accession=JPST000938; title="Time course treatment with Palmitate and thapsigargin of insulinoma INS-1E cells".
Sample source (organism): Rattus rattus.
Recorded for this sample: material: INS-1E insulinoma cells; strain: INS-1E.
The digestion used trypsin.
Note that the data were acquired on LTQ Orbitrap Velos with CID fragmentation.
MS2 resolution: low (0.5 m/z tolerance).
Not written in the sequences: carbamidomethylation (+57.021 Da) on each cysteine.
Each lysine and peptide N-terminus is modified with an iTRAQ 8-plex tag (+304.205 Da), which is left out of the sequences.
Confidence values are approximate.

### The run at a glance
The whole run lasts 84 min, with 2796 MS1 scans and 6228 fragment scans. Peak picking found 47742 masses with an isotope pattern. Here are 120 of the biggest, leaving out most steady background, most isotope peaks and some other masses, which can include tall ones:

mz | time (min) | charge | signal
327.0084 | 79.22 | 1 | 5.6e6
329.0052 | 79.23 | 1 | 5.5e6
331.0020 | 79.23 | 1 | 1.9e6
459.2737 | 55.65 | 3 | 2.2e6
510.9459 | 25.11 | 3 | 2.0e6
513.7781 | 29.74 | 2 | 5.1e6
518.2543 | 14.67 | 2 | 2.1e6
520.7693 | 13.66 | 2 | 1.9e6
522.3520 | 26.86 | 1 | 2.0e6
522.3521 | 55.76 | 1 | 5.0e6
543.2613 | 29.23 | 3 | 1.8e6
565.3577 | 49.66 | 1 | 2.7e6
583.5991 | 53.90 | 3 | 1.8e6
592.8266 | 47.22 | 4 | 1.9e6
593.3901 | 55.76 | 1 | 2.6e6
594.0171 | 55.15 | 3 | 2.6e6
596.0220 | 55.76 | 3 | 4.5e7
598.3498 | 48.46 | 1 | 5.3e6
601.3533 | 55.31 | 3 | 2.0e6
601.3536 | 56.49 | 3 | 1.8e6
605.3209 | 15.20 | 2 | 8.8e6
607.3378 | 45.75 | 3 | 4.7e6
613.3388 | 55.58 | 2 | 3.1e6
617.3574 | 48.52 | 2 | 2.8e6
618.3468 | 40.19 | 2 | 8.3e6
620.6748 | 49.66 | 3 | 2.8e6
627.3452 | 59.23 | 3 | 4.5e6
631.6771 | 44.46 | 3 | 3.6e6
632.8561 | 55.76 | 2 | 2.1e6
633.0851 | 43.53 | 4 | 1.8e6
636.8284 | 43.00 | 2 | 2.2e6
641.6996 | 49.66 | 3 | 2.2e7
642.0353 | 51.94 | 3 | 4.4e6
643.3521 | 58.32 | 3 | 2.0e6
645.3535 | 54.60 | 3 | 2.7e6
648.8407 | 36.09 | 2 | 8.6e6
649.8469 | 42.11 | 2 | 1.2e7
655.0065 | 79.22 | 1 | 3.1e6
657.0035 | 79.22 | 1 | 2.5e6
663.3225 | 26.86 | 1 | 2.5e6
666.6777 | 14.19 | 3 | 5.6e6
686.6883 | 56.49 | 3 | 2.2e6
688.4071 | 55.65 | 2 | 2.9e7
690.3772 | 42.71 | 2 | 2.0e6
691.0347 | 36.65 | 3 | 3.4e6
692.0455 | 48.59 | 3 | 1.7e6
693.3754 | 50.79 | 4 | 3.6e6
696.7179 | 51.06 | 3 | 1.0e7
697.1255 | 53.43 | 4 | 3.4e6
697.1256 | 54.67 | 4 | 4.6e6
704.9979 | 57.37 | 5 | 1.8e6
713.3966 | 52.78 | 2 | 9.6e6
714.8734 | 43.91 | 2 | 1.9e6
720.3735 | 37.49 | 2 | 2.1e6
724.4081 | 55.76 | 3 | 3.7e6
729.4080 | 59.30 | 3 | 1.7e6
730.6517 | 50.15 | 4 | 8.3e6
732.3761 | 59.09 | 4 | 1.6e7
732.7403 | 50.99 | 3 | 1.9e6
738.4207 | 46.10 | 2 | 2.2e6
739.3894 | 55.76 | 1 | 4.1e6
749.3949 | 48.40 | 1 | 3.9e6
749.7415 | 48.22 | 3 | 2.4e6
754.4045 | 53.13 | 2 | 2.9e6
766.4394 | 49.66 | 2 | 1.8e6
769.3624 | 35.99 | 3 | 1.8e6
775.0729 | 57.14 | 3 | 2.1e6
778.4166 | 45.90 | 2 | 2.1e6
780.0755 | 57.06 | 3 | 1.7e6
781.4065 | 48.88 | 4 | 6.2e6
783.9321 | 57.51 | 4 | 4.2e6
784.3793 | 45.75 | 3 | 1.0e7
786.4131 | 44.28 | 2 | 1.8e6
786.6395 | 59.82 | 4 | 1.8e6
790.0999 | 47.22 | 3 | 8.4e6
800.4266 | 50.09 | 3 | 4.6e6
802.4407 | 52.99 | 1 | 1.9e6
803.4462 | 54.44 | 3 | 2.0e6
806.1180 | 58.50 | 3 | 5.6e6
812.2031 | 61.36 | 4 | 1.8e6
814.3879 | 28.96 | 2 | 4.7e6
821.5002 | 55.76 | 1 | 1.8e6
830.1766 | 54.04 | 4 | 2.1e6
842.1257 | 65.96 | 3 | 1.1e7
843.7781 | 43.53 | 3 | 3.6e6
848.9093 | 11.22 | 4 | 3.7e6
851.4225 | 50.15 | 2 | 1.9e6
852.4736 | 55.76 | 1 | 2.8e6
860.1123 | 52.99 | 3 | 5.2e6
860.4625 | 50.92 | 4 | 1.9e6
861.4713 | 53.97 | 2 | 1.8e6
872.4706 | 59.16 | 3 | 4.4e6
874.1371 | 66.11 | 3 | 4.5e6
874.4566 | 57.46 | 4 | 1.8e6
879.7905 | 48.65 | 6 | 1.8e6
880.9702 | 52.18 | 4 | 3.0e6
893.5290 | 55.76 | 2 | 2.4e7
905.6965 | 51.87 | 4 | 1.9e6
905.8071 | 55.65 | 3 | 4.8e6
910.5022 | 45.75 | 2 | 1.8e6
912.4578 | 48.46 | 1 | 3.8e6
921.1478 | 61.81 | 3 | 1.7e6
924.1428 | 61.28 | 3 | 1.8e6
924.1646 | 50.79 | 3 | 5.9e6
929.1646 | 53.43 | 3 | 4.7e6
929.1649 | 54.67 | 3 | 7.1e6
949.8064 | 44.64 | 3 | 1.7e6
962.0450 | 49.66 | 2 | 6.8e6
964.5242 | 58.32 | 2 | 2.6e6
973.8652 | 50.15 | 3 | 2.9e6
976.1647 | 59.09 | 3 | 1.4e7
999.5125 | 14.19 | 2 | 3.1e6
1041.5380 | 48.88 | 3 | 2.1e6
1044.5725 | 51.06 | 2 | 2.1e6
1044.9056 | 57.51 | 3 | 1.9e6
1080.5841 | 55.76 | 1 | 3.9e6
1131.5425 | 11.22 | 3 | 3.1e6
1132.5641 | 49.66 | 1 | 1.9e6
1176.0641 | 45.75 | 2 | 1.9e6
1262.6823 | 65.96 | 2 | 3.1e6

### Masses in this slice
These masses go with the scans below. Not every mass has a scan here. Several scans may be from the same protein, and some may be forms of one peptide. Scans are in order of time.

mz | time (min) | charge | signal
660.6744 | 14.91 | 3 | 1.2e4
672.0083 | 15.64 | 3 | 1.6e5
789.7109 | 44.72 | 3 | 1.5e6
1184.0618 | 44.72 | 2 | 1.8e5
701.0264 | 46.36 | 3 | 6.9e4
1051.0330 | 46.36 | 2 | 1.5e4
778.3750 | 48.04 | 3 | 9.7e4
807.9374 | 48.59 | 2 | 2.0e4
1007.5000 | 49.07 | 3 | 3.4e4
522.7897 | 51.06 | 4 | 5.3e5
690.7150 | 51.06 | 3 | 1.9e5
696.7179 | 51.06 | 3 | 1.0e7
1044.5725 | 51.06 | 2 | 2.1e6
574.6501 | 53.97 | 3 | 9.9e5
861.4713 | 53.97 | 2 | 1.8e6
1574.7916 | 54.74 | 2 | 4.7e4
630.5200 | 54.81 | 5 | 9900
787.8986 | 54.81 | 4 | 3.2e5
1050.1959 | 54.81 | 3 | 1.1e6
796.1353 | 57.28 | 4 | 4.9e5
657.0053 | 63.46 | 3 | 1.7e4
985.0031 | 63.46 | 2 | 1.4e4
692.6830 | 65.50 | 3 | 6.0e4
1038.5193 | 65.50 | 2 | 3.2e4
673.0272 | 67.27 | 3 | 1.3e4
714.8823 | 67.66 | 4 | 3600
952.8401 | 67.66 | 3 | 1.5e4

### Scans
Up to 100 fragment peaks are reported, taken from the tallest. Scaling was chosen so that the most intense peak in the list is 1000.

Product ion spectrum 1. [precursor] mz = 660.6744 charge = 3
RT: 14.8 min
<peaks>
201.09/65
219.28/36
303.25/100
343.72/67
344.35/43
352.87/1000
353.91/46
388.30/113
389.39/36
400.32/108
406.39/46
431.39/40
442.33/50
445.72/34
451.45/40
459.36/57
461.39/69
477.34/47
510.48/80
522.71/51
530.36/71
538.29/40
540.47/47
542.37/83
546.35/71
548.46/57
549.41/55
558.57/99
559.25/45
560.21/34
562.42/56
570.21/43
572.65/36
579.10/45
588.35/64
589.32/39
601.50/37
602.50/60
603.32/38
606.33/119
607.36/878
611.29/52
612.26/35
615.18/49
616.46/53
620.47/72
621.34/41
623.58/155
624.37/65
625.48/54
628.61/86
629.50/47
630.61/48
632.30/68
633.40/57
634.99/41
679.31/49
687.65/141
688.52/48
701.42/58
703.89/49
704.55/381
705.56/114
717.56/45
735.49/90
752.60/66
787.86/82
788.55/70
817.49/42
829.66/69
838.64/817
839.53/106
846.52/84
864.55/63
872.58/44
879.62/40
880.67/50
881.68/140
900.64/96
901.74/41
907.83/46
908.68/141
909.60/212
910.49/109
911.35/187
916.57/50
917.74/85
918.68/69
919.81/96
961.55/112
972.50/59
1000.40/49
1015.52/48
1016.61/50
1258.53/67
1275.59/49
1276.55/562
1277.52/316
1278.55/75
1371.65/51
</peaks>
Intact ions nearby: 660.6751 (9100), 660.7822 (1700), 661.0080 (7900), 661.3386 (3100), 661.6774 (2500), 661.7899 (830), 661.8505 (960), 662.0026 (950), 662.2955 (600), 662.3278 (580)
Annotation: y2 +KR = 607.36, y3 +P = 704.55, y3^2 = 352.87, y6^2 +EAD = 510.48, y8^2 +ED[Dehydrated] = 623.58, y10^2 +EE = 752.60, y11^2 +A = 787.86, b1 +T = 406.39, b2 +A = 477.34, b3 +E = 606.33, b4 +E = 735.49, b5 +E = 864.55, b6 +D[Dehydrated] = 961.55, b9 +EAD = 1276.55, y5-H2O = 872.58, b3-H2O = 588.35, b5-H2O = 846.52, b10^2 or y9^2 = 687.65, y3 isotope = 705.56, b9 isotope = 1277.52
Best hit: TAEEED[Dehydrated]EADPKR
Assignment confidence: 0.70
Could also be: TAEEE[Dehydrated]DEADPKR - 0.10
From: Parathymosin (Ptms, P04550, Rattus norvegicus), if the peptide is right

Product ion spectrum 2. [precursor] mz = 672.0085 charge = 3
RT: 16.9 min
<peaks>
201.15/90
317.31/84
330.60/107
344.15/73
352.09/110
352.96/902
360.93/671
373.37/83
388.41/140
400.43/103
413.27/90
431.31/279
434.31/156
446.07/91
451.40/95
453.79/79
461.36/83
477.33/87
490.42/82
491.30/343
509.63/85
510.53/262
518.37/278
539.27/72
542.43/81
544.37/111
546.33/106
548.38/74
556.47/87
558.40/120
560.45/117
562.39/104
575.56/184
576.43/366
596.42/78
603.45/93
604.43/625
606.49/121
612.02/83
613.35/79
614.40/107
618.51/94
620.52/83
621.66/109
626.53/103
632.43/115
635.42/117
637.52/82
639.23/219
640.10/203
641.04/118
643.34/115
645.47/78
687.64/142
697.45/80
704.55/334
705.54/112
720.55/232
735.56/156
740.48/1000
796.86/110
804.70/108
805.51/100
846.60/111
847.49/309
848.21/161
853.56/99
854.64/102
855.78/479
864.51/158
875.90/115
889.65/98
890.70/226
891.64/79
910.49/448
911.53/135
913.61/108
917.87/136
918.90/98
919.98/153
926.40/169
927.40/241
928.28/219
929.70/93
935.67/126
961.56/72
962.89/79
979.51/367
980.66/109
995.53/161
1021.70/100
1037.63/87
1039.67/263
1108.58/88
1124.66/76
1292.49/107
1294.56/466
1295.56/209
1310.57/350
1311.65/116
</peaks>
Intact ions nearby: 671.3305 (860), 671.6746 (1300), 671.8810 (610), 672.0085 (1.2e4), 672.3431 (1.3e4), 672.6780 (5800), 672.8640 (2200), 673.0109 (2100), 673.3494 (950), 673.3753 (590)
Annotation: y3 +P[Oxidation]KR = 720.55, y3^2 = 360.93, y5^2 +AD = 453.79, y6^2 +E = 518.37, b2 +TA = 477.33, b3 +E = 606.49, b4 +E = 735.56, b5 +E = 864.51, b6 +D = 979.51, b6^2 = 490.42, b7 +E = 1108.58, b9 +AD = 1294.56, b10^2 +P[Oxidation] = 704.55, b6-H2O = 961.56, b6 isotope = 980.66, b9 isotope = 1295.56
Best hit: TAEEEDEADP[Oxidation]KR
Assignment confidence: 0.70
Could also be: nothing close
From: Parathymosin (Ptms, P04550, Rattus norvegicus), if the peptide is right

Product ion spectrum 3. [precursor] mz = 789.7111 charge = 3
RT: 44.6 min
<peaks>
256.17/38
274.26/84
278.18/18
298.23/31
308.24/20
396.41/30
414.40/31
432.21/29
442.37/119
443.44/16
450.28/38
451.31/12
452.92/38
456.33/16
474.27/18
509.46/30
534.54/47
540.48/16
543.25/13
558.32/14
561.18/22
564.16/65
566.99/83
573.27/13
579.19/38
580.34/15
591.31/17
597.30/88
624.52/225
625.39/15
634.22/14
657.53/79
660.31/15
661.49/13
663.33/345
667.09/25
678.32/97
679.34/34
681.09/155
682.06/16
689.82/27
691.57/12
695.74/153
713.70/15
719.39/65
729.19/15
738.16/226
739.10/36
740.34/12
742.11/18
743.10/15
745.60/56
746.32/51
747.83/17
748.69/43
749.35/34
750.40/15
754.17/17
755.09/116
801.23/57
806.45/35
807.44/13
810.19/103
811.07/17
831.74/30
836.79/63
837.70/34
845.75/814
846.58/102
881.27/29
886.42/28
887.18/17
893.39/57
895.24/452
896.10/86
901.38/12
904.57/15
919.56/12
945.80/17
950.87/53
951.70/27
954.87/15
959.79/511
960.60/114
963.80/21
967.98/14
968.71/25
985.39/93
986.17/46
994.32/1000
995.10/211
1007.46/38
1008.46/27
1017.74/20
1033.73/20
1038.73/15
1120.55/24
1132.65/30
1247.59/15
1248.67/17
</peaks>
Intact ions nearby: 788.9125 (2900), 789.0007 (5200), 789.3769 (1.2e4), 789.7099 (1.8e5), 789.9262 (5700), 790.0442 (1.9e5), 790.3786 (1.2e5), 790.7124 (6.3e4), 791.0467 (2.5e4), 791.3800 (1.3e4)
Annotation: y4 = 450.28, y5 +E = 579.19, y6 +V = 678.32, y7 +A = 749.35, y8 +G = 806.45, y9 +S = 893.39, y10 +N = 1007.46, y11 +I = 1120.55, b1 +H = 442.37, b5^2 = 452.92, b6^2 +I = 509.46, b7 +D = 1132.65, b7^2 = 566.99, b8^2 +D = 624.52, b9^2 +I = 681.09, b10^2 +N = 738.16, b12^2 +SG = 810.19, b13^2 +A = 845.75, b14^2 +V = 895.24, b14^3 = 597.30, b15^2 +E = 959.79, b18^3 +CP[Oxidation]A = 755.09, y4-H2O = 432.21, y5-H2O = 561.18, a1 = 414.40, b1 isotope = 443.44, y4 isotope = 451.31, y5 isotope = 580.34, y6 isotope = 679.34, y7 isotope = 750.40, y8 isotope = 807.44, y10 isotope = 1008.46
Best hit: HPHDIIDDINSGAVECP[Oxidation]AS
Assignment confidence: 0.70
Could also be: nothing close
From: Large ribosomal subunit protein uL11 (Rpl12, P23358, Rattus norvegicus), if the peptide is right

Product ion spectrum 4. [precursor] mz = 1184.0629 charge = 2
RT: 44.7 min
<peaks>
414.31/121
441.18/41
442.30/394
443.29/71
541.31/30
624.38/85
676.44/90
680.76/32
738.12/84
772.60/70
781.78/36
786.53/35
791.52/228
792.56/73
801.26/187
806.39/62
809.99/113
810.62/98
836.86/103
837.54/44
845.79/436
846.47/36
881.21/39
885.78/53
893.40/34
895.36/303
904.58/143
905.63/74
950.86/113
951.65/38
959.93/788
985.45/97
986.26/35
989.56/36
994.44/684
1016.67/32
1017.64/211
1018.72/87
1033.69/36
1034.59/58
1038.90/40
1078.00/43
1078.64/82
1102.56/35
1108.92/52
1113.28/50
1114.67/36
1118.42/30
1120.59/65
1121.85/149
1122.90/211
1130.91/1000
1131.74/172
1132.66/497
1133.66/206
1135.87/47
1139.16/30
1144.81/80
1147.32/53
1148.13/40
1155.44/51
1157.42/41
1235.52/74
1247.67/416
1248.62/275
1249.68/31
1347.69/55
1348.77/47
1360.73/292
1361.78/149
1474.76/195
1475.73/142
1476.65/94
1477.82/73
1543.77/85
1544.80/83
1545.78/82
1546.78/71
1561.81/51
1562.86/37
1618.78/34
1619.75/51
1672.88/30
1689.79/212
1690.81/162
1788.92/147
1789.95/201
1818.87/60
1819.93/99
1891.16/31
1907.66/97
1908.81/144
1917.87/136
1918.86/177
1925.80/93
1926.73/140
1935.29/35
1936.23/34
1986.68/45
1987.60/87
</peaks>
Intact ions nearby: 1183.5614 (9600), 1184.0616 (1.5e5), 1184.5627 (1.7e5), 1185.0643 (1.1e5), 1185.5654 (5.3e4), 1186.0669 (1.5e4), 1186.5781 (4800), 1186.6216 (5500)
Annotation: y8 = 806.39, y9 +S = 893.40, y11 +IN = 1120.59, y12 +D = 1235.52, y18 = 1925.80, b1 +H = 442.30, b3 +PH = 676.44, b4 +D = 791.52, b5 +I = 904.58, b6 +I = 1017.64, b7 +D = 1132.66, b8 +D = 1247.67, b9 +I = 1360.73, b10 +N = 1474.76, b10^2 = 738.12, b11 +S = 1561.81, b12 +G = 1618.78, b12^2 = 809.99, b13 +A = 1689.79, b13^2 = 845.79, b14 +V = 1788.92, b14^2 = 895.36, b15 +E = 1917.87, b15^2 = 959.93, y11-H2O = 1102.56, y18-NH3 = 1908.81, b7-H2O = 1114.67, b11-H2O = 1543.77, b13-NH3 = 1672.88, a1 = 414.31, a6 = 989.56, b1 isotope = 443.29, b4 isotope = 792.56, b5 isotope = 905.63, b6 isotope = 1018.72, b7 isotope = 1133.66, b8 isotope = 1248.62, b9 isotope = 1361.78, b10 isotope = 1475.73, b11 isotope = 1562.86, b13 isotope = 1690.81, b14 isotope = 1789.95, b15 isotope = 1918.86
Best hit: HPHDIIDDINSGAVECP[Oxidation]AS
Assignment confidence: 0.75
Could also be: nothing close
From: Large ribosomal subunit protein uL11 (Rpl12, P23358, Rattus norvegicus), if the peptide is right

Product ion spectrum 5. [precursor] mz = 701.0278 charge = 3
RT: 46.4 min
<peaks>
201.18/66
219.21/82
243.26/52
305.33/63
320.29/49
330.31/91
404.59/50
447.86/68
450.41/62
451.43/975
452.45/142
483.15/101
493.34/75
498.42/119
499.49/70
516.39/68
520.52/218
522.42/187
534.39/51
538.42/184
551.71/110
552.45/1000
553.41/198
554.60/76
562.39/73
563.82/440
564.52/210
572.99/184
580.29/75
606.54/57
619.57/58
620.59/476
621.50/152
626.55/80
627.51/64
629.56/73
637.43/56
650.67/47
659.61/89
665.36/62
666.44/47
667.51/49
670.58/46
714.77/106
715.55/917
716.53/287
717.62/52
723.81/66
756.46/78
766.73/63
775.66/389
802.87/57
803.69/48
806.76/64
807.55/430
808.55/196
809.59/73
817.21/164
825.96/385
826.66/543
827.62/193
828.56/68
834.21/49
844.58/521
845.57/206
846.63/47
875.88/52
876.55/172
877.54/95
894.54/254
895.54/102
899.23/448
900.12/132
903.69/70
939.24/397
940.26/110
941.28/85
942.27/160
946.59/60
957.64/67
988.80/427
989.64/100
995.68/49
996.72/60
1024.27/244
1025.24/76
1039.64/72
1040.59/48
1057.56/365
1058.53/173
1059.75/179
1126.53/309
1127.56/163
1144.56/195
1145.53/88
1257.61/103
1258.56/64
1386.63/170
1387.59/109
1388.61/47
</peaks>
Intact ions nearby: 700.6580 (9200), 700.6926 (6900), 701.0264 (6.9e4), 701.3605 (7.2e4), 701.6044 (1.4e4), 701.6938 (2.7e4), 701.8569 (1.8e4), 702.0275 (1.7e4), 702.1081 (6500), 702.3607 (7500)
Annotation: y1 +K = 451.43, y2 +T = 552.45, y3 +Y = 715.55, y4 +E = 844.58, y5 +L = 957.64, b2 +GC = 522.42, b3 +N[Deamidated] = 637.43, b5 +GL = 807.55, b6 +S = 894.54, b6^2 = 447.86, b7 +Y = 1057.56, b8 +S = 1144.56, b8^2 = 572.99, b9 +L = 1257.61, b9^2 = 629.56, b10 +E = 1386.63, b11^2 +Y = 775.66, b12^2 +T = 825.96, y2-H2O = 534.39, b6-H2O = 876.55, b7-H2O = 1039.64, b7-H2O^2 = 520.52, b8-H2O^2 = 563.82, b9-H2O^2 = 620.59, b12-H2O^2 = 817.21, y1 isotope = 452.45, y2 isotope = 553.41, y3 isotope = 716.53, b5 isotope = 808.55, y4 isotope = 845.57, b6-H2O isotope = 877.54, b6 isotope = 895.54, b7 isotope = 1058.53, b8 isotope = 1145.53, b9 isotope = 1258.56, b10 isotope = 1387.59
Best hit: GCN[Deamidated]GLSYSLEYTK
Assignment confidence: 0.95
Could also be: nothing close
From: Iron-sulfur cluster assembly 1 homolog, mitochondrial (Isca1, Q80W96, Rattus norvegicus)

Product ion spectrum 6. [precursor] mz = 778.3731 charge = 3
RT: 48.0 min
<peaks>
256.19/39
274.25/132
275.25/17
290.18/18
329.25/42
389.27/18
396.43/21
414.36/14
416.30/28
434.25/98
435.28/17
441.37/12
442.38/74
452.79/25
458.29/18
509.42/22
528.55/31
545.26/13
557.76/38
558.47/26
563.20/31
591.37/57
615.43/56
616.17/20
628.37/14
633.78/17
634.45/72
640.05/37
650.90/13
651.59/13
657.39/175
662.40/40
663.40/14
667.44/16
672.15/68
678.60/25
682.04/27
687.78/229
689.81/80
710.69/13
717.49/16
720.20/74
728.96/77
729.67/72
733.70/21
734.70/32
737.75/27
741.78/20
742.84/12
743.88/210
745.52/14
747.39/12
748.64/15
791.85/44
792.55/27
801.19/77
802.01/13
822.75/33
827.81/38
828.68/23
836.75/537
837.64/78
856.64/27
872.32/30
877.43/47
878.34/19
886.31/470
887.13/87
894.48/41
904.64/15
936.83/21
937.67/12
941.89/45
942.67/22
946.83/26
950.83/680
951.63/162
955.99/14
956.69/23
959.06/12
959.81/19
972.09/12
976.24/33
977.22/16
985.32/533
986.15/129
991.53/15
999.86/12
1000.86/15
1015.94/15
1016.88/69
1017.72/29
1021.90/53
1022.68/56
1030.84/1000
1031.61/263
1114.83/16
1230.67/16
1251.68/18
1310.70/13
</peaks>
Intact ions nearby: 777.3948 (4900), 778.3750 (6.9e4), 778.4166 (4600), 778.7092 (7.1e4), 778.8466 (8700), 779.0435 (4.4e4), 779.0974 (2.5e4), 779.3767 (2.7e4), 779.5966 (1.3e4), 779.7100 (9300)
Annotation: y3 +PAS = 274.25, y4 +C = 434.25, y5 +E = 563.20, y6 +V = 662.40, y9 +SGA = 877.43, b1 +H = 442.38, b8^2 = 615.43, b9^2 +I = 672.15, b10^2 +N = 728.96, b12^2 +SG = 801.19, b13^2 +A = 836.75, b14^2 +V = 886.31, b15^2 +E = 950.83, b16^2 +C = 1030.84, b16^3 = 687.78, y3-H2O = 256.19, y4-H2O = 416.30, y4 isotope = 435.28, y6 isotope = 663.40, y9 isotope = 878.34
Best hit: HPHDIID[Dehydrated]DINSGAVECPAS
Assignment confidence: 0.70
Could also be: HPHDIIDD[Dehydrated]INSGAVECPAS - 0.20
From: Large ribosomal subunit protein uL11 (Rpl12, P23358, Rattus norvegicus)

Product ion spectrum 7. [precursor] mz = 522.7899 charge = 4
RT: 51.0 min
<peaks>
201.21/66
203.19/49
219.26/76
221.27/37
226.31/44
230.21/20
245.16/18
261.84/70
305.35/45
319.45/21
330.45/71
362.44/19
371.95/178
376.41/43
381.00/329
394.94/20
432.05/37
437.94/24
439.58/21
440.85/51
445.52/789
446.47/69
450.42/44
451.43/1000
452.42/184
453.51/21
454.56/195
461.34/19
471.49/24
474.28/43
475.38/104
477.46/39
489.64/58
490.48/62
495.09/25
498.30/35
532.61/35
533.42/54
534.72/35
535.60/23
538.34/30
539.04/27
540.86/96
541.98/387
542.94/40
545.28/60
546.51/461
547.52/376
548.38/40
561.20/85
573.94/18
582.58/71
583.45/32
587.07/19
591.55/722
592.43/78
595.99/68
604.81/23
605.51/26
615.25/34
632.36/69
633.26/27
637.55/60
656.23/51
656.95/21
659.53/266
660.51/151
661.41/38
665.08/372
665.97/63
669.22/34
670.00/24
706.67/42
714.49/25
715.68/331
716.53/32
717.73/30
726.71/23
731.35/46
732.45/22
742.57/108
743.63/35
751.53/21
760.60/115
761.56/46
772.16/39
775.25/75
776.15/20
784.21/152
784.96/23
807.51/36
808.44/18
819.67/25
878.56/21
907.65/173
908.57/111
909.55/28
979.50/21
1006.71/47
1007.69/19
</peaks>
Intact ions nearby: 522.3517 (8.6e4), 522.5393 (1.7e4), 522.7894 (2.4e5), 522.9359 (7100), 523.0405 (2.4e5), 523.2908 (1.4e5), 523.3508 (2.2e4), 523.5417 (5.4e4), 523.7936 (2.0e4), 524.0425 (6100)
Annotation: y1 +K = 451.43, y3 +DA = 637.55, y4 +N = 751.53, y7^2 +SDE = 541.98, y8^2 +V = 591.55, y9^2 +F = 665.08, y10^2 +T = 715.68, y12^2 +AI = 807.51, b2 +GL = 475.38, b3 +A = 546.51, b4 +I = 659.53, b5 +T = 760.60, b5^2 = 381.00, b6 +F = 907.65, b6^2 = 454.56, b7 +V = 1006.71, b12^2 = 784.21, b5-H2O = 742.57, y1 isotope = 452.42, b4 isotope = 660.51, b5-H2O isotope = 743.63, b5 isotope = 761.56, b6 isotope = 908.57, b7 isotope = 1007.69
Best hit: GLAITFVSDENDAK
Assignment confidence: 0.99
Could also be: nothing close
From: Spliceosome RNA helicase Ddx39b (Ddx39b, Q63413, Rattus norvegicus)

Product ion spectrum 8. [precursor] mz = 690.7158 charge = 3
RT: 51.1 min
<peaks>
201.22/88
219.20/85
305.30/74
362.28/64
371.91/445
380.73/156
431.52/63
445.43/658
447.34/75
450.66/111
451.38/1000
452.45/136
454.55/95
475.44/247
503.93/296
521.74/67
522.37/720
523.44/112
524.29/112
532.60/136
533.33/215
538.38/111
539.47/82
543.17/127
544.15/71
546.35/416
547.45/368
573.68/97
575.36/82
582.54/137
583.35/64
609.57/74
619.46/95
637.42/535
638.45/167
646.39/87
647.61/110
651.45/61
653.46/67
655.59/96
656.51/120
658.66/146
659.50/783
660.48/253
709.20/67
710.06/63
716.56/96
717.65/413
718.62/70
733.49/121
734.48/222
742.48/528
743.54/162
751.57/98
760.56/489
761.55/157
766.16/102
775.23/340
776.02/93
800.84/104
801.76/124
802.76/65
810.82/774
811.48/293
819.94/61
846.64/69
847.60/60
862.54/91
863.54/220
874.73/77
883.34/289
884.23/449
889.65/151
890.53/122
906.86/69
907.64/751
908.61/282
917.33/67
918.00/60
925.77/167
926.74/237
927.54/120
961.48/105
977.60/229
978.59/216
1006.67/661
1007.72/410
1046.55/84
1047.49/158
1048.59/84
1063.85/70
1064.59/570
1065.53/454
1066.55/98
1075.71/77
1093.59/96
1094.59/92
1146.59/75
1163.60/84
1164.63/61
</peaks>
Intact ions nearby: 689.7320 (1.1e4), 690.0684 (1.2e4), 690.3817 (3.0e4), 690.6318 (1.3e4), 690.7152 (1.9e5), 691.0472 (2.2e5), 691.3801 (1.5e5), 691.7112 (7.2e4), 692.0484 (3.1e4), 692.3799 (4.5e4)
Annotation: y1 +K = 451.38, y2 +A = 522.37, y3 +D = 637.42, y4 +N = 751.57, y6 +D[Dehydrated]E = 977.60, y7 +S = 1064.59, y8 +V = 1163.60, y8^2 = 582.54, b1 +G = 362.28, b2 +L = 475.44, b3 +A = 546.35, b4 +I = 659.50, b5 +T = 760.56, b6 +F = 907.64, b7 +V = 1006.67, b7^2 = 503.93, b11^2 = 717.65, b12^2 +D = 775.23, b13^2 +A = 810.82, y3-H2O = 619.46, y4-H2O = 733.49, y4-NH3 = 734.48, y5-H2O = 862.54, y5-NH3 = 863.54, y8-NH3 = 1146.59, b5-H2O = 742.48, b6-H2O = 889.65, b8-H2O = 1075.71, b8-H2O^2 = 538.38, b10-H2O^2 = 651.45, a2 = 447.34, y1 isotope = 452.45, y2 isotope = 523.44, y3 isotope = 638.45, b5-H2O isotope = 743.54, b5 isotope = 761.55, b6 isotope = 908.61, b7 isotope = 1007.72, y7 isotope = 1065.53, y8 isotope = 1164.63
Best hit: GLAITFVSD[Dehydrated]ENDAK
Assignment confidence: 0.45
Could also be: GLAITFVSDE[Dehydrated]NDAK - 0.25; GLAITFVS[Dehydrated]DENDAK - 0.20
From: Spliceosome RNA helicase Ddx39b (Ddx39b, Q63413, Rattus norvegicus)

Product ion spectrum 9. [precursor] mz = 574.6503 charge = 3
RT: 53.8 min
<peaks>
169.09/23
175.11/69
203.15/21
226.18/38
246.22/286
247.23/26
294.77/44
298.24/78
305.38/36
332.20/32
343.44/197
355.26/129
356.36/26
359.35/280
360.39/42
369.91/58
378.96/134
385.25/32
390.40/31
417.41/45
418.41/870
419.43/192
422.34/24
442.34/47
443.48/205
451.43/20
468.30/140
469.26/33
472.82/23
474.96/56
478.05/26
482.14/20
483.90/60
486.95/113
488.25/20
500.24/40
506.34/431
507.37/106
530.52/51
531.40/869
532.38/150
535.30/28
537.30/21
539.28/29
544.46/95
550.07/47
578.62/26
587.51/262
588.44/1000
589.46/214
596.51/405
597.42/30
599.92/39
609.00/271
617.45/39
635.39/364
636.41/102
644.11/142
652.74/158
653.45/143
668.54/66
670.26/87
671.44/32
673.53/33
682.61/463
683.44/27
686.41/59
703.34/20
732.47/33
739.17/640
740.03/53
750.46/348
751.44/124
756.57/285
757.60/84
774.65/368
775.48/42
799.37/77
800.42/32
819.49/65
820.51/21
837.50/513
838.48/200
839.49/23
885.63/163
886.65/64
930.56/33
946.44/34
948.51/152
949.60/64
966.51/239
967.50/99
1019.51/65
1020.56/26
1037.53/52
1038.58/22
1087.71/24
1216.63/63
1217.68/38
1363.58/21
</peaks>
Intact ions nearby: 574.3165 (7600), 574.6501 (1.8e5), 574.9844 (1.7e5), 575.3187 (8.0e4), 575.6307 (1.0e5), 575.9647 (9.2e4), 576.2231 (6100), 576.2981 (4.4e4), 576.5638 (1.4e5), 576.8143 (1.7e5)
Annotation: y1 +R = 175.11, y2 +A = 246.22, y3 +L = 359.35, y4 +F = 506.34, y5 +E = 635.39, y6 +D = 750.46, y7 +S = 837.50, y8 +E = 966.51, y8^2 = 483.90, y9 +A = 1037.53, y11^2 +GP = 596.51, y12^2 +L = 652.74, b1 +I = 418.41, b2 +L = 531.40, b3 +G = 588.44, b4^2 +P = 343.44, b5 +A = 756.57, b5^2 = 378.96, b6 +E = 885.63, b6^2 = 443.48, b7^2 +S = 486.95, b8 +D = 1087.71, b8^2 = 544.46, b9 +E = 1216.63, b9^2 = 609.00, b10^2 +F = 682.61, b11^2 +L = 739.17, b12^2 +A = 774.65, y5-H2O = 617.45, y6-H2O = 732.47, y7-H2O = 819.49, y8-H2O = 948.51, y9-H2O = 1019.51, y11-H2O^2 = 587.51, y12-H2O^2 = 644.11, a1 = 390.40, y3 isotope = 360.39, y4 isotope = 507.37, b2 isotope = 532.38, b3 isotope = 589.46, y5 isotope = 636.41, y6 isotope = 751.44, b5 isotope = 757.60, y7-H2O isotope = 820.51, y7 isotope = 838.48, b6 isotope = 886.65, y8-H2O isotope = 949.60, y8 isotope = 967.50, y9 isotope = 1038.58, b9 isotope = 1217.68
Best hit: ILGPAESDEFLAR
Assignment confidence: 0.99
Could also be: nothing close
From: E3 ubiquitin-protein ligase UBR4 (Ubr4, Q2TL32, Rattus norvegicus)

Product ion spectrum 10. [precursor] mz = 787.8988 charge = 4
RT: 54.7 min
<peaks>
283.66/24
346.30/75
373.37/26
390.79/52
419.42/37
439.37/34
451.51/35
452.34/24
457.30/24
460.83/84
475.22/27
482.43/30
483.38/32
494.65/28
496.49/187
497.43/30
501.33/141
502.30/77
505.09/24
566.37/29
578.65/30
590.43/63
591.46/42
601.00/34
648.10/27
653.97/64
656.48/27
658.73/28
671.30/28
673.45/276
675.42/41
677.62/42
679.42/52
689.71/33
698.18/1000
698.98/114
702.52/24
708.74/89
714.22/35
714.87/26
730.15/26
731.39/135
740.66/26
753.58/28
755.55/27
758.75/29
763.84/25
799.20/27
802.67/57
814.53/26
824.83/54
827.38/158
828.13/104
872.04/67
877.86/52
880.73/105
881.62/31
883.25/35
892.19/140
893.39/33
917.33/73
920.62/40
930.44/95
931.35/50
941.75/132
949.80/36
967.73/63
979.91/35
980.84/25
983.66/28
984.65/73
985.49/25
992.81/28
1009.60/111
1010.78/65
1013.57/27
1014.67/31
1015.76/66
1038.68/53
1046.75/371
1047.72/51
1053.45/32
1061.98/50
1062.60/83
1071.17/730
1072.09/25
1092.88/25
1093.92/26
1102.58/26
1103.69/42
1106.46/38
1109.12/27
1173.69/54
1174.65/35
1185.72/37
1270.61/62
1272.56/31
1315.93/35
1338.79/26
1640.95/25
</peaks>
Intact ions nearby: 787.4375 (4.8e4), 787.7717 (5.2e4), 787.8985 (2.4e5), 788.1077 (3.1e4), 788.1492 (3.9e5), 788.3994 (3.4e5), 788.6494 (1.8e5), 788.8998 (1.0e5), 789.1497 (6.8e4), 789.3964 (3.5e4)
Annotation: y4 = 501.33, y8 = 917.33, y10 +AN = 1102.58, y11 +A = 1173.69, y12 +V = 1272.56, b2 +NM[Oxidation] = 566.37, b3 +I = 679.42, b7 = 1009.60, b14-H2O^2 = 880.73, b15-H2O^2 or b15-NH3^2 = 930.44, b7 isotope = 1010.78, y11 isotope = 1174.65
Best hit: NM[Oxidation]ITGTAPLDGCILVVAANDGPM[Oxidation]PQTR
Assignment confidence: 0.90
Could also be: nothing close
From: Elongation factor Tu, mitochondrial (Tufm, P85834, Rattus norvegicus)

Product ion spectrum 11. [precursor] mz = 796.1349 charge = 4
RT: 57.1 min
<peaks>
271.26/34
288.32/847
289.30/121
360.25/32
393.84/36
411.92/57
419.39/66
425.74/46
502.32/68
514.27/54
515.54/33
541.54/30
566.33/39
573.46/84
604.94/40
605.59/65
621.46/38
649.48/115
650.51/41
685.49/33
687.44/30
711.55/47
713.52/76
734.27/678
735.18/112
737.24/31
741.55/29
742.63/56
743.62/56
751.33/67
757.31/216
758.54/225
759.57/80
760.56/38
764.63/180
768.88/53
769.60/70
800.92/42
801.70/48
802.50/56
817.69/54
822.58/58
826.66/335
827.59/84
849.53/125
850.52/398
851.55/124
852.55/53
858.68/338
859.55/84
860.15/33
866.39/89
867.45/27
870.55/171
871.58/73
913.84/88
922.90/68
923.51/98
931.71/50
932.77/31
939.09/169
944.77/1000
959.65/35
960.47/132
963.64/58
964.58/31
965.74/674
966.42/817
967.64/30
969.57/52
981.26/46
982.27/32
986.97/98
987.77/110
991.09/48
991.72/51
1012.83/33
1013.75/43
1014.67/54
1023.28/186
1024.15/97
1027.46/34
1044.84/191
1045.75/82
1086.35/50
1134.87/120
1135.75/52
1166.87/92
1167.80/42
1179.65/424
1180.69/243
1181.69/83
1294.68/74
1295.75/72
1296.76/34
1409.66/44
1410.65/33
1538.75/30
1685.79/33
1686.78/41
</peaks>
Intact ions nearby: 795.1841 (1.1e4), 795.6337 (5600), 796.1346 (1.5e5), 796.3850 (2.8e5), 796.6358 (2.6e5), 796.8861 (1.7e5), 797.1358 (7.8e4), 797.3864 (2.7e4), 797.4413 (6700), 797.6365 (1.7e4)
Annotation: y2 +LR = 288.32, y12^2 = 734.27, y15^2 +EDD = 913.84, y16^2 +F = 986.97, y19^2 +PM[Oxidation]D = 1166.87, b1 +N = 419.39, b2 +M[Oxidation] = 566.33, b3 +F = 713.52, b4 +H = 850.52, b11^2 = 858.68, b13^2 +PL = 963.64, b21^3 = 965.74, y2-NH3 = 271.26, y17^2 or y8 = 1044.84, b4 isotope = 851.55
Best hit: NM[Oxidation]FHPM[Oxidation]DFEDDPLVLNEIREDLR
Assignment confidence: 0.65
Could also be: NM[Oxidation]FHP[Oxidation]MDFEDDPLVLNEIREDLR - 0.10
From: 17S U2 SnRNP complex component HTATSF1 (Htatsf1, A6KSQ2, Rattus norvegicus), if the peptide is right

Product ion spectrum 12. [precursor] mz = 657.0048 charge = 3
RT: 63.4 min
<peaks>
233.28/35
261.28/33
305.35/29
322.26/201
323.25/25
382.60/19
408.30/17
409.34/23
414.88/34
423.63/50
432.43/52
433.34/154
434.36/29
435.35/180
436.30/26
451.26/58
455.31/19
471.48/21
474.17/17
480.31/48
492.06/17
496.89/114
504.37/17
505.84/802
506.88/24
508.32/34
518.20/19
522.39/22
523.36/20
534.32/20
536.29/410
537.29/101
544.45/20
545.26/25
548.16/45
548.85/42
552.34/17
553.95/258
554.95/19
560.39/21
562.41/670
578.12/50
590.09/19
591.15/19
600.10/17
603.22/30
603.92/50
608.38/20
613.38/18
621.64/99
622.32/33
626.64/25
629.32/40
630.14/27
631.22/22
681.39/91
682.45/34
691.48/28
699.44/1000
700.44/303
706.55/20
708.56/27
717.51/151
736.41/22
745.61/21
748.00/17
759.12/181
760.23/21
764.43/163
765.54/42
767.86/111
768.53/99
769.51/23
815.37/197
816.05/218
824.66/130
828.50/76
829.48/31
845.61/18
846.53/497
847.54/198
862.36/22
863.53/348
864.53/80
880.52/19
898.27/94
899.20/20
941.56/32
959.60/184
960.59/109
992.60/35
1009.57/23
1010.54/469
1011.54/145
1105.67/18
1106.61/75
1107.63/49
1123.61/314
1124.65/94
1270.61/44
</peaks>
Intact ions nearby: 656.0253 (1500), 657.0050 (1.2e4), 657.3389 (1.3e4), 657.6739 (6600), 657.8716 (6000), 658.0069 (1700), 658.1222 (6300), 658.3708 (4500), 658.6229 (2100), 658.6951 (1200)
Annotation: y2 +FR = 322.26, y3 +I = 435.35, y4 +T = 536.29, y5 +Y = 699.44, y6 +F = 846.53, y7 +L = 959.60, y7^2 = 480.31, y8 +M[Oxidation] = 1106.61, y8^2 = 553.95, b1 +Q = 433.34, b2 +T = 534.32, b4 +DD = 764.43, b5 +V = 863.53, b6 +M[Oxidation] = 1010.54, b6^2 = 505.84, b7 +L = 1123.61, b7^2 = 562.41, b8 +F = 1270.61, b9^2 +Y = 717.51, b10^2 +T = 767.86, b11^2 +I = 824.66, b12^2 +F = 898.27, y5-H2O = 681.39, y6-H2O = 828.50, y7-H2O = 941.56, b6-H2O^2 = 496.89, b10-H2O^2 = 759.12, a4 = 736.41, b1 isotope = 434.36, y3 isotope = 436.30, y4 isotope = 537.29, y5 isotope = 700.44, b4 isotope = 765.54, y6 isotope = 847.54, b5 isotope = 864.53, y7 isotope = 960.59, b6 isotope = 1011.54, y8 isotope = 1107.63, b7 isotope = 1124.65
Best hit: QTDDVM[Oxidation]LFYTIFR
Assignment confidence: 0.99
Could also be: nothing close
From: Regulator of MON1-CCZ1 complex (Rmc1, Q5PPI8, Rattus norvegicus)

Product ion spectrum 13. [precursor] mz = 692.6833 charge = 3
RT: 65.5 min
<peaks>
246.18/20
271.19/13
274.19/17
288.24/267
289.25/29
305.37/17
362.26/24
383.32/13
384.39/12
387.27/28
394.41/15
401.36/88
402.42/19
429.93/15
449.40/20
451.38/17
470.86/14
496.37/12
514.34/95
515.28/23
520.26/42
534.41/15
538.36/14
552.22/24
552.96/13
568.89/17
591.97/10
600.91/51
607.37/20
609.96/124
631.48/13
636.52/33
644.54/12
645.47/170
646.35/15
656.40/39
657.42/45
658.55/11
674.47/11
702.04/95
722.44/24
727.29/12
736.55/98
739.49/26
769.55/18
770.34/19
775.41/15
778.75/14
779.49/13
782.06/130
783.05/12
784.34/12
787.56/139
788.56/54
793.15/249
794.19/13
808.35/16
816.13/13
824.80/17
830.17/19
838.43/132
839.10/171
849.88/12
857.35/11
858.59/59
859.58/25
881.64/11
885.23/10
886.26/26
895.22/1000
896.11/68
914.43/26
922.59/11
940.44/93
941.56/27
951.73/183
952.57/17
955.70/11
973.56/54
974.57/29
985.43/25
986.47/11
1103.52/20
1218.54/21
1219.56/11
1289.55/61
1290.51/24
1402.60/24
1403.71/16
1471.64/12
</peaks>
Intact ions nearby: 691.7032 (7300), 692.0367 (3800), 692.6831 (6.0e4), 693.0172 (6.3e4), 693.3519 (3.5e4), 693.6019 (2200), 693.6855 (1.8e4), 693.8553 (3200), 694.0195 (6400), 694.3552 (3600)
Annotation: y2 +LR = 288.24, y3 +L = 401.36, y4 +I = 514.34, y6 +LC = 787.56, y7 +A = 858.59, y8 +D = 973.56, b1 +G = 362.26, b3 +SA = 520.26, b4 +S = 607.37, b5 +D = 722.44, b6 +W[Dioxidation] = 940.44, b7^2 +Y = 552.22, b8 +D = 1218.54, b8^2 = 609.96, b9 +A = 1289.55, b9^2 = 645.47, b10 +L = 1402.60, b10^2 = 702.04, b11^2 +C = 782.06, b12^2 +I = 838.43, b13^2 +L = 895.22, b14^2 +L = 951.73, y5-H2O = 656.40, y5-NH3 = 657.42, b8-H2O^2 = 600.91, b9-H2O^2 = 636.52, y3 isotope = 402.42, y4 isotope = 515.28, y5-NH3 isotope = 658.55, y6 isotope = 788.56, y7 isotope = 859.58, b6 isotope = 941.56, y8 isotope = 974.57, b8 isotope = 1219.56, b9 isotope = 1290.51, b10 isotope = 1403.71
Best hit: GSASDW[Dioxidation]YDALCILLR
Assignment confidence: 0.90
Could also be: nothing close
From: ubiquitinyl hydrolase 1 (Usp9x, A0A0G2K2C7, Rattus norvegicus)

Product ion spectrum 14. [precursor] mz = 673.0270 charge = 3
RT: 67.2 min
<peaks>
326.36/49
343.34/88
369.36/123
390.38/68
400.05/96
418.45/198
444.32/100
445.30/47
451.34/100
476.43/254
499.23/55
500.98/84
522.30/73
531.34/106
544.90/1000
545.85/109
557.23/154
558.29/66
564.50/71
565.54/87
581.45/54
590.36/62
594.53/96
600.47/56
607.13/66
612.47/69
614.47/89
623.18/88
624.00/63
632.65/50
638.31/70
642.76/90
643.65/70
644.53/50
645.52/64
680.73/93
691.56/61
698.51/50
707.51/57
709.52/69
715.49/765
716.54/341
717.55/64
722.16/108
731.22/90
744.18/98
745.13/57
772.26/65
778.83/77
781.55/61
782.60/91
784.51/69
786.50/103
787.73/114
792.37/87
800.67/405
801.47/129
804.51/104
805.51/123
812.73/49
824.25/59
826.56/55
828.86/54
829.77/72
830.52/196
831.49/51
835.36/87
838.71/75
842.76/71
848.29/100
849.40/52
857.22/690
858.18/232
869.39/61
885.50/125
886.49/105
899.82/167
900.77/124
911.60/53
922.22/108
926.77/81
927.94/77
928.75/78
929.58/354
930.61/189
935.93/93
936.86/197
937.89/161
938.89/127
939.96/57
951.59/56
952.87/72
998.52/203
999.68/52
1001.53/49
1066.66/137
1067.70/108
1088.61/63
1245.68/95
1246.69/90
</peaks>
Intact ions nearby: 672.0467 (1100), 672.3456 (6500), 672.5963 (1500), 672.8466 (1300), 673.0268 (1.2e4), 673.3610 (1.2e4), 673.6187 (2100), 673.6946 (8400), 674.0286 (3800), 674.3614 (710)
Annotation: y3 +PAR = 343.34, y4 +T = 444.32, y7 +GTL = 715.49, y8 +D = 830.52, y9 +V = 929.58, y10 +D[Cation:Na] = 1066.66, y13^2 +CLF = 744.18, y14^2 +L = 800.67, b1 +I = 418.45, b2 +L = 531.34, b3 +C = 691.56, b4 +L = 804.51, b5 +F = 951.59, b6 +D[Cation:Na] = 1088.61, b6^2 = 544.90, b7^2 +V = 594.53, b9^2 +DG = 680.73, b10^2 +T = 731.22, b11^2 +L = 787.73, b14^2 +TPA = 922.22, y9-H2O = 911.60, b4-H2O = 786.50, b10-H2O^2 = 722.16, a1 = 390.38, y7 isotope = 716.54, y8 isotope = 831.49, y9 isotope = 930.61, y10 isotope = 1067.70
Best hit: ILCLFDVDGTLTPAR + a sodium ion in place of a proton (+21.982 Da) (site open)
Assignment confidence: 0.90
Could also be: nothing close
From: Phosphomannomutase (Pmm1, A6HT35, Rattus norvegicus)

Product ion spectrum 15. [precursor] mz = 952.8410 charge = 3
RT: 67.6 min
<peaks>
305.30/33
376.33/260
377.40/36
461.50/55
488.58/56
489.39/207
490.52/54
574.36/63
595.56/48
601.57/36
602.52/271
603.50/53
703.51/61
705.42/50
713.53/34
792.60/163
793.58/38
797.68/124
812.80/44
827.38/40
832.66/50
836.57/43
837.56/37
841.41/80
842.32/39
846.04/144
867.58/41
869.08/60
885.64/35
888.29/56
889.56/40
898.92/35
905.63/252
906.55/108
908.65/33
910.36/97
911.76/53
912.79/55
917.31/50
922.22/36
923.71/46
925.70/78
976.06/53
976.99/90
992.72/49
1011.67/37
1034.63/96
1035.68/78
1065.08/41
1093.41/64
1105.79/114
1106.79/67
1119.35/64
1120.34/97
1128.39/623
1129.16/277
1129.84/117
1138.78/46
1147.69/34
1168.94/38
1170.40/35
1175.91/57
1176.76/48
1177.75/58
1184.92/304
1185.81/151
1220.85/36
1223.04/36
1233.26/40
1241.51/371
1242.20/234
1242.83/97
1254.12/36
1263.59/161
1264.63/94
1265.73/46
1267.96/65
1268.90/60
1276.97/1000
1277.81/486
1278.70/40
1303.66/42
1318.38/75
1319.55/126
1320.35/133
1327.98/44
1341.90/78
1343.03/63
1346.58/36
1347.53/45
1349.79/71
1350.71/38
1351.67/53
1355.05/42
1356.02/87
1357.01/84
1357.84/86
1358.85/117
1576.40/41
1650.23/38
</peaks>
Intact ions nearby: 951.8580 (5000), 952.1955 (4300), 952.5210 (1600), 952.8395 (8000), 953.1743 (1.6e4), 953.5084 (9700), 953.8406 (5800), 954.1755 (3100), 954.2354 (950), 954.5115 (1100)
Annotation: y6 = 705.42, y7 +S = 792.60, y8 +I = 905.63, y9 +E = 1034.63, y10 +A = 1105.79, y12 +SA = 1263.59, y17^2 = 910.36, y21^2 = 1128.39, y22^2 +L = 1184.92, y23^2 +L = 1241.51, b1 +A = 376.33, b2 +L = 489.39, b3 +L = 602.52, b5 +PL = 812.80, b6 +L = 925.70, b9 +LE[Cation:Na]S = 1276.97, b12^2 +STE = 797.68, b13^2 +S = 841.41, b16^2 +AAE = 976.99, b19^2 +ISS = 1120.34, b21^2 +NS = 1220.85, b23^2 +LE = 1341.90, a2 = 461.50, b1 isotope = 377.40, b2 isotope = 490.52, b3 isotope = 603.50, y7 isotope = 793.58, y8 isotope = 906.55, y9 isotope = 1035.68, y10 isotope = 1106.79, y12 isotope = 1264.63, b9 isotope = 1277.81
Best hit: ALLPLLLESSTESAAEISSNSLER plus a sodium ion in place of a proton (+21.982 Da), site not determined
Assignment confidence: 0.90
Could also be: nothing close
From: E3 ubiquitin-protein ligase UBR4 (Ubr4, Q2TL32, Rattus norvegicus)

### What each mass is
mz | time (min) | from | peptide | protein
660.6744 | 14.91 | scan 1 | TAEEED[Dehydrated]EADPKR (uncertain) | Ptms, if the peptide is right
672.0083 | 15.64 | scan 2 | TAEEEDEADP[Oxidation]KR (uncertain) | Ptms, if the peptide is right
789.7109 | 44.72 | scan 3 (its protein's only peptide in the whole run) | HPHDIIDDINSGAVECP[Oxidation]AS (uncertain) | Rpl12, if the peptide is right (rests on one peptide)
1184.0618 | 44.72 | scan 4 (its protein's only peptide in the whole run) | HPHDIIDDINSGAVECP[Oxidation]AS (uncertain) | Rpl12, if the peptide is right (rests on one peptide)
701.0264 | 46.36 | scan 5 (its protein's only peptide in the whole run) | GCN[Deamidated]GLSYSLEYTK | Isca1 (rests on one peptide)
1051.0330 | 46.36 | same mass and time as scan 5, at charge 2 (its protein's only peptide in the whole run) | GCN[Deamidated]GLSYSLEYTK | Isca1 (rests on one peptide)
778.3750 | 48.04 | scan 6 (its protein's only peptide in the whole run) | HPHDIID[Dehydrated]DINSGAVECPAS (site uncertain) | Rpl12 (rests on one peptide)
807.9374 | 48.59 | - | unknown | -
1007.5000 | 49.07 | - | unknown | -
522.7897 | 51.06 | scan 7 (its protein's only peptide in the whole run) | GLAITFVSDENDAK | Ddx39b (rests on one peptide)
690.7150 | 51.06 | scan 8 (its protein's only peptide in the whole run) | GLAITFVSD[Dehydrated]ENDAK (site uncertain) | Ddx39b (rests on one peptide)
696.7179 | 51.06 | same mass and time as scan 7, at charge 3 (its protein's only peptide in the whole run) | GLAITFVSDENDAK | Ddx39b (rests on one peptide)
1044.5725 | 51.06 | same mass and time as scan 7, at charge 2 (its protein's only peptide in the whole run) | GLAITFVSDENDAK | Ddx39b (rests on one peptide)
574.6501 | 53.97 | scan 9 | ILGPAESDEFLAR | Ubr4
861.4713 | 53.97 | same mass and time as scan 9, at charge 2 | ILGPAESDEFLAR | Ubr4
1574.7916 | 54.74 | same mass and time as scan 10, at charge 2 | NM[Oxidation]ITGTAPLDGCILVVAANDGPM[Oxidation]PQTR | Tufm
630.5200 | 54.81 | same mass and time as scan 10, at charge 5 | NM[Oxidation]ITGTAPLDGCILVVAANDGPM[Oxidation]PQTR | Tufm
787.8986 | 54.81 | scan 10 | NM[Oxidation]ITGTAPLDGCILVVAANDGPM[Oxidation]PQTR | Tufm
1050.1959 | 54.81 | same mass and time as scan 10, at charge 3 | NM[Oxidation]ITGTAPLDGCILVVAANDGPM[Oxidation]PQTR | Tufm
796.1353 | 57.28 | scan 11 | NM[Oxidation]FHPM[Oxidation]DFEDDPLVLNEIREDLR (uncertain) | Htatsf1, if the peptide is right
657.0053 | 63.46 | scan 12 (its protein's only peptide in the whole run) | QTDDVM[Oxidation]LFYTIFR | Rmc1 (rests on one peptide)
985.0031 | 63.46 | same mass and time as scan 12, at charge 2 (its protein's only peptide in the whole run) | QTDDVM[Oxidation]LFYTIFR | Rmc1 (rests on one peptide)
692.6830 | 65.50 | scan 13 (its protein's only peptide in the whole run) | GSASDW[Dioxidation]YDALCILLR | Usp9x (rests on one peptide)
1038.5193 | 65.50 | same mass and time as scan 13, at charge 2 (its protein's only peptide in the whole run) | GSASDW[Dioxidation]YDALCILLR | Usp9x (rests on one peptide)
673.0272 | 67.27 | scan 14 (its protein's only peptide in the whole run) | ILCLFDVDGTLTPAR and a sodium ion in place of a proton (+21.982 Da), position not fixed by the fragments | Pmm1 (rests on one peptide)
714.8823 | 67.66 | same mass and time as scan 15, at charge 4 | ALLPLLLESSTESAAEISSNSLER plus a sodium ion in place of a proton (+21.982 Da), site not determined | Ubr4
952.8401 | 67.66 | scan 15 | ALLPLLLESSTESAAEISSNSLER with a sodium ion in place of a proton (+21.982 Da) (unlocalised) | Ubr4

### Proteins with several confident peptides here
- Scans 9 and 15: 2 peptides of E3 ubiquitin-protein ligase UBR4 (Ubr4, Q2TL32, Rattus norvegicus). These scans cover residues 1314-1350 of its 5194 residues.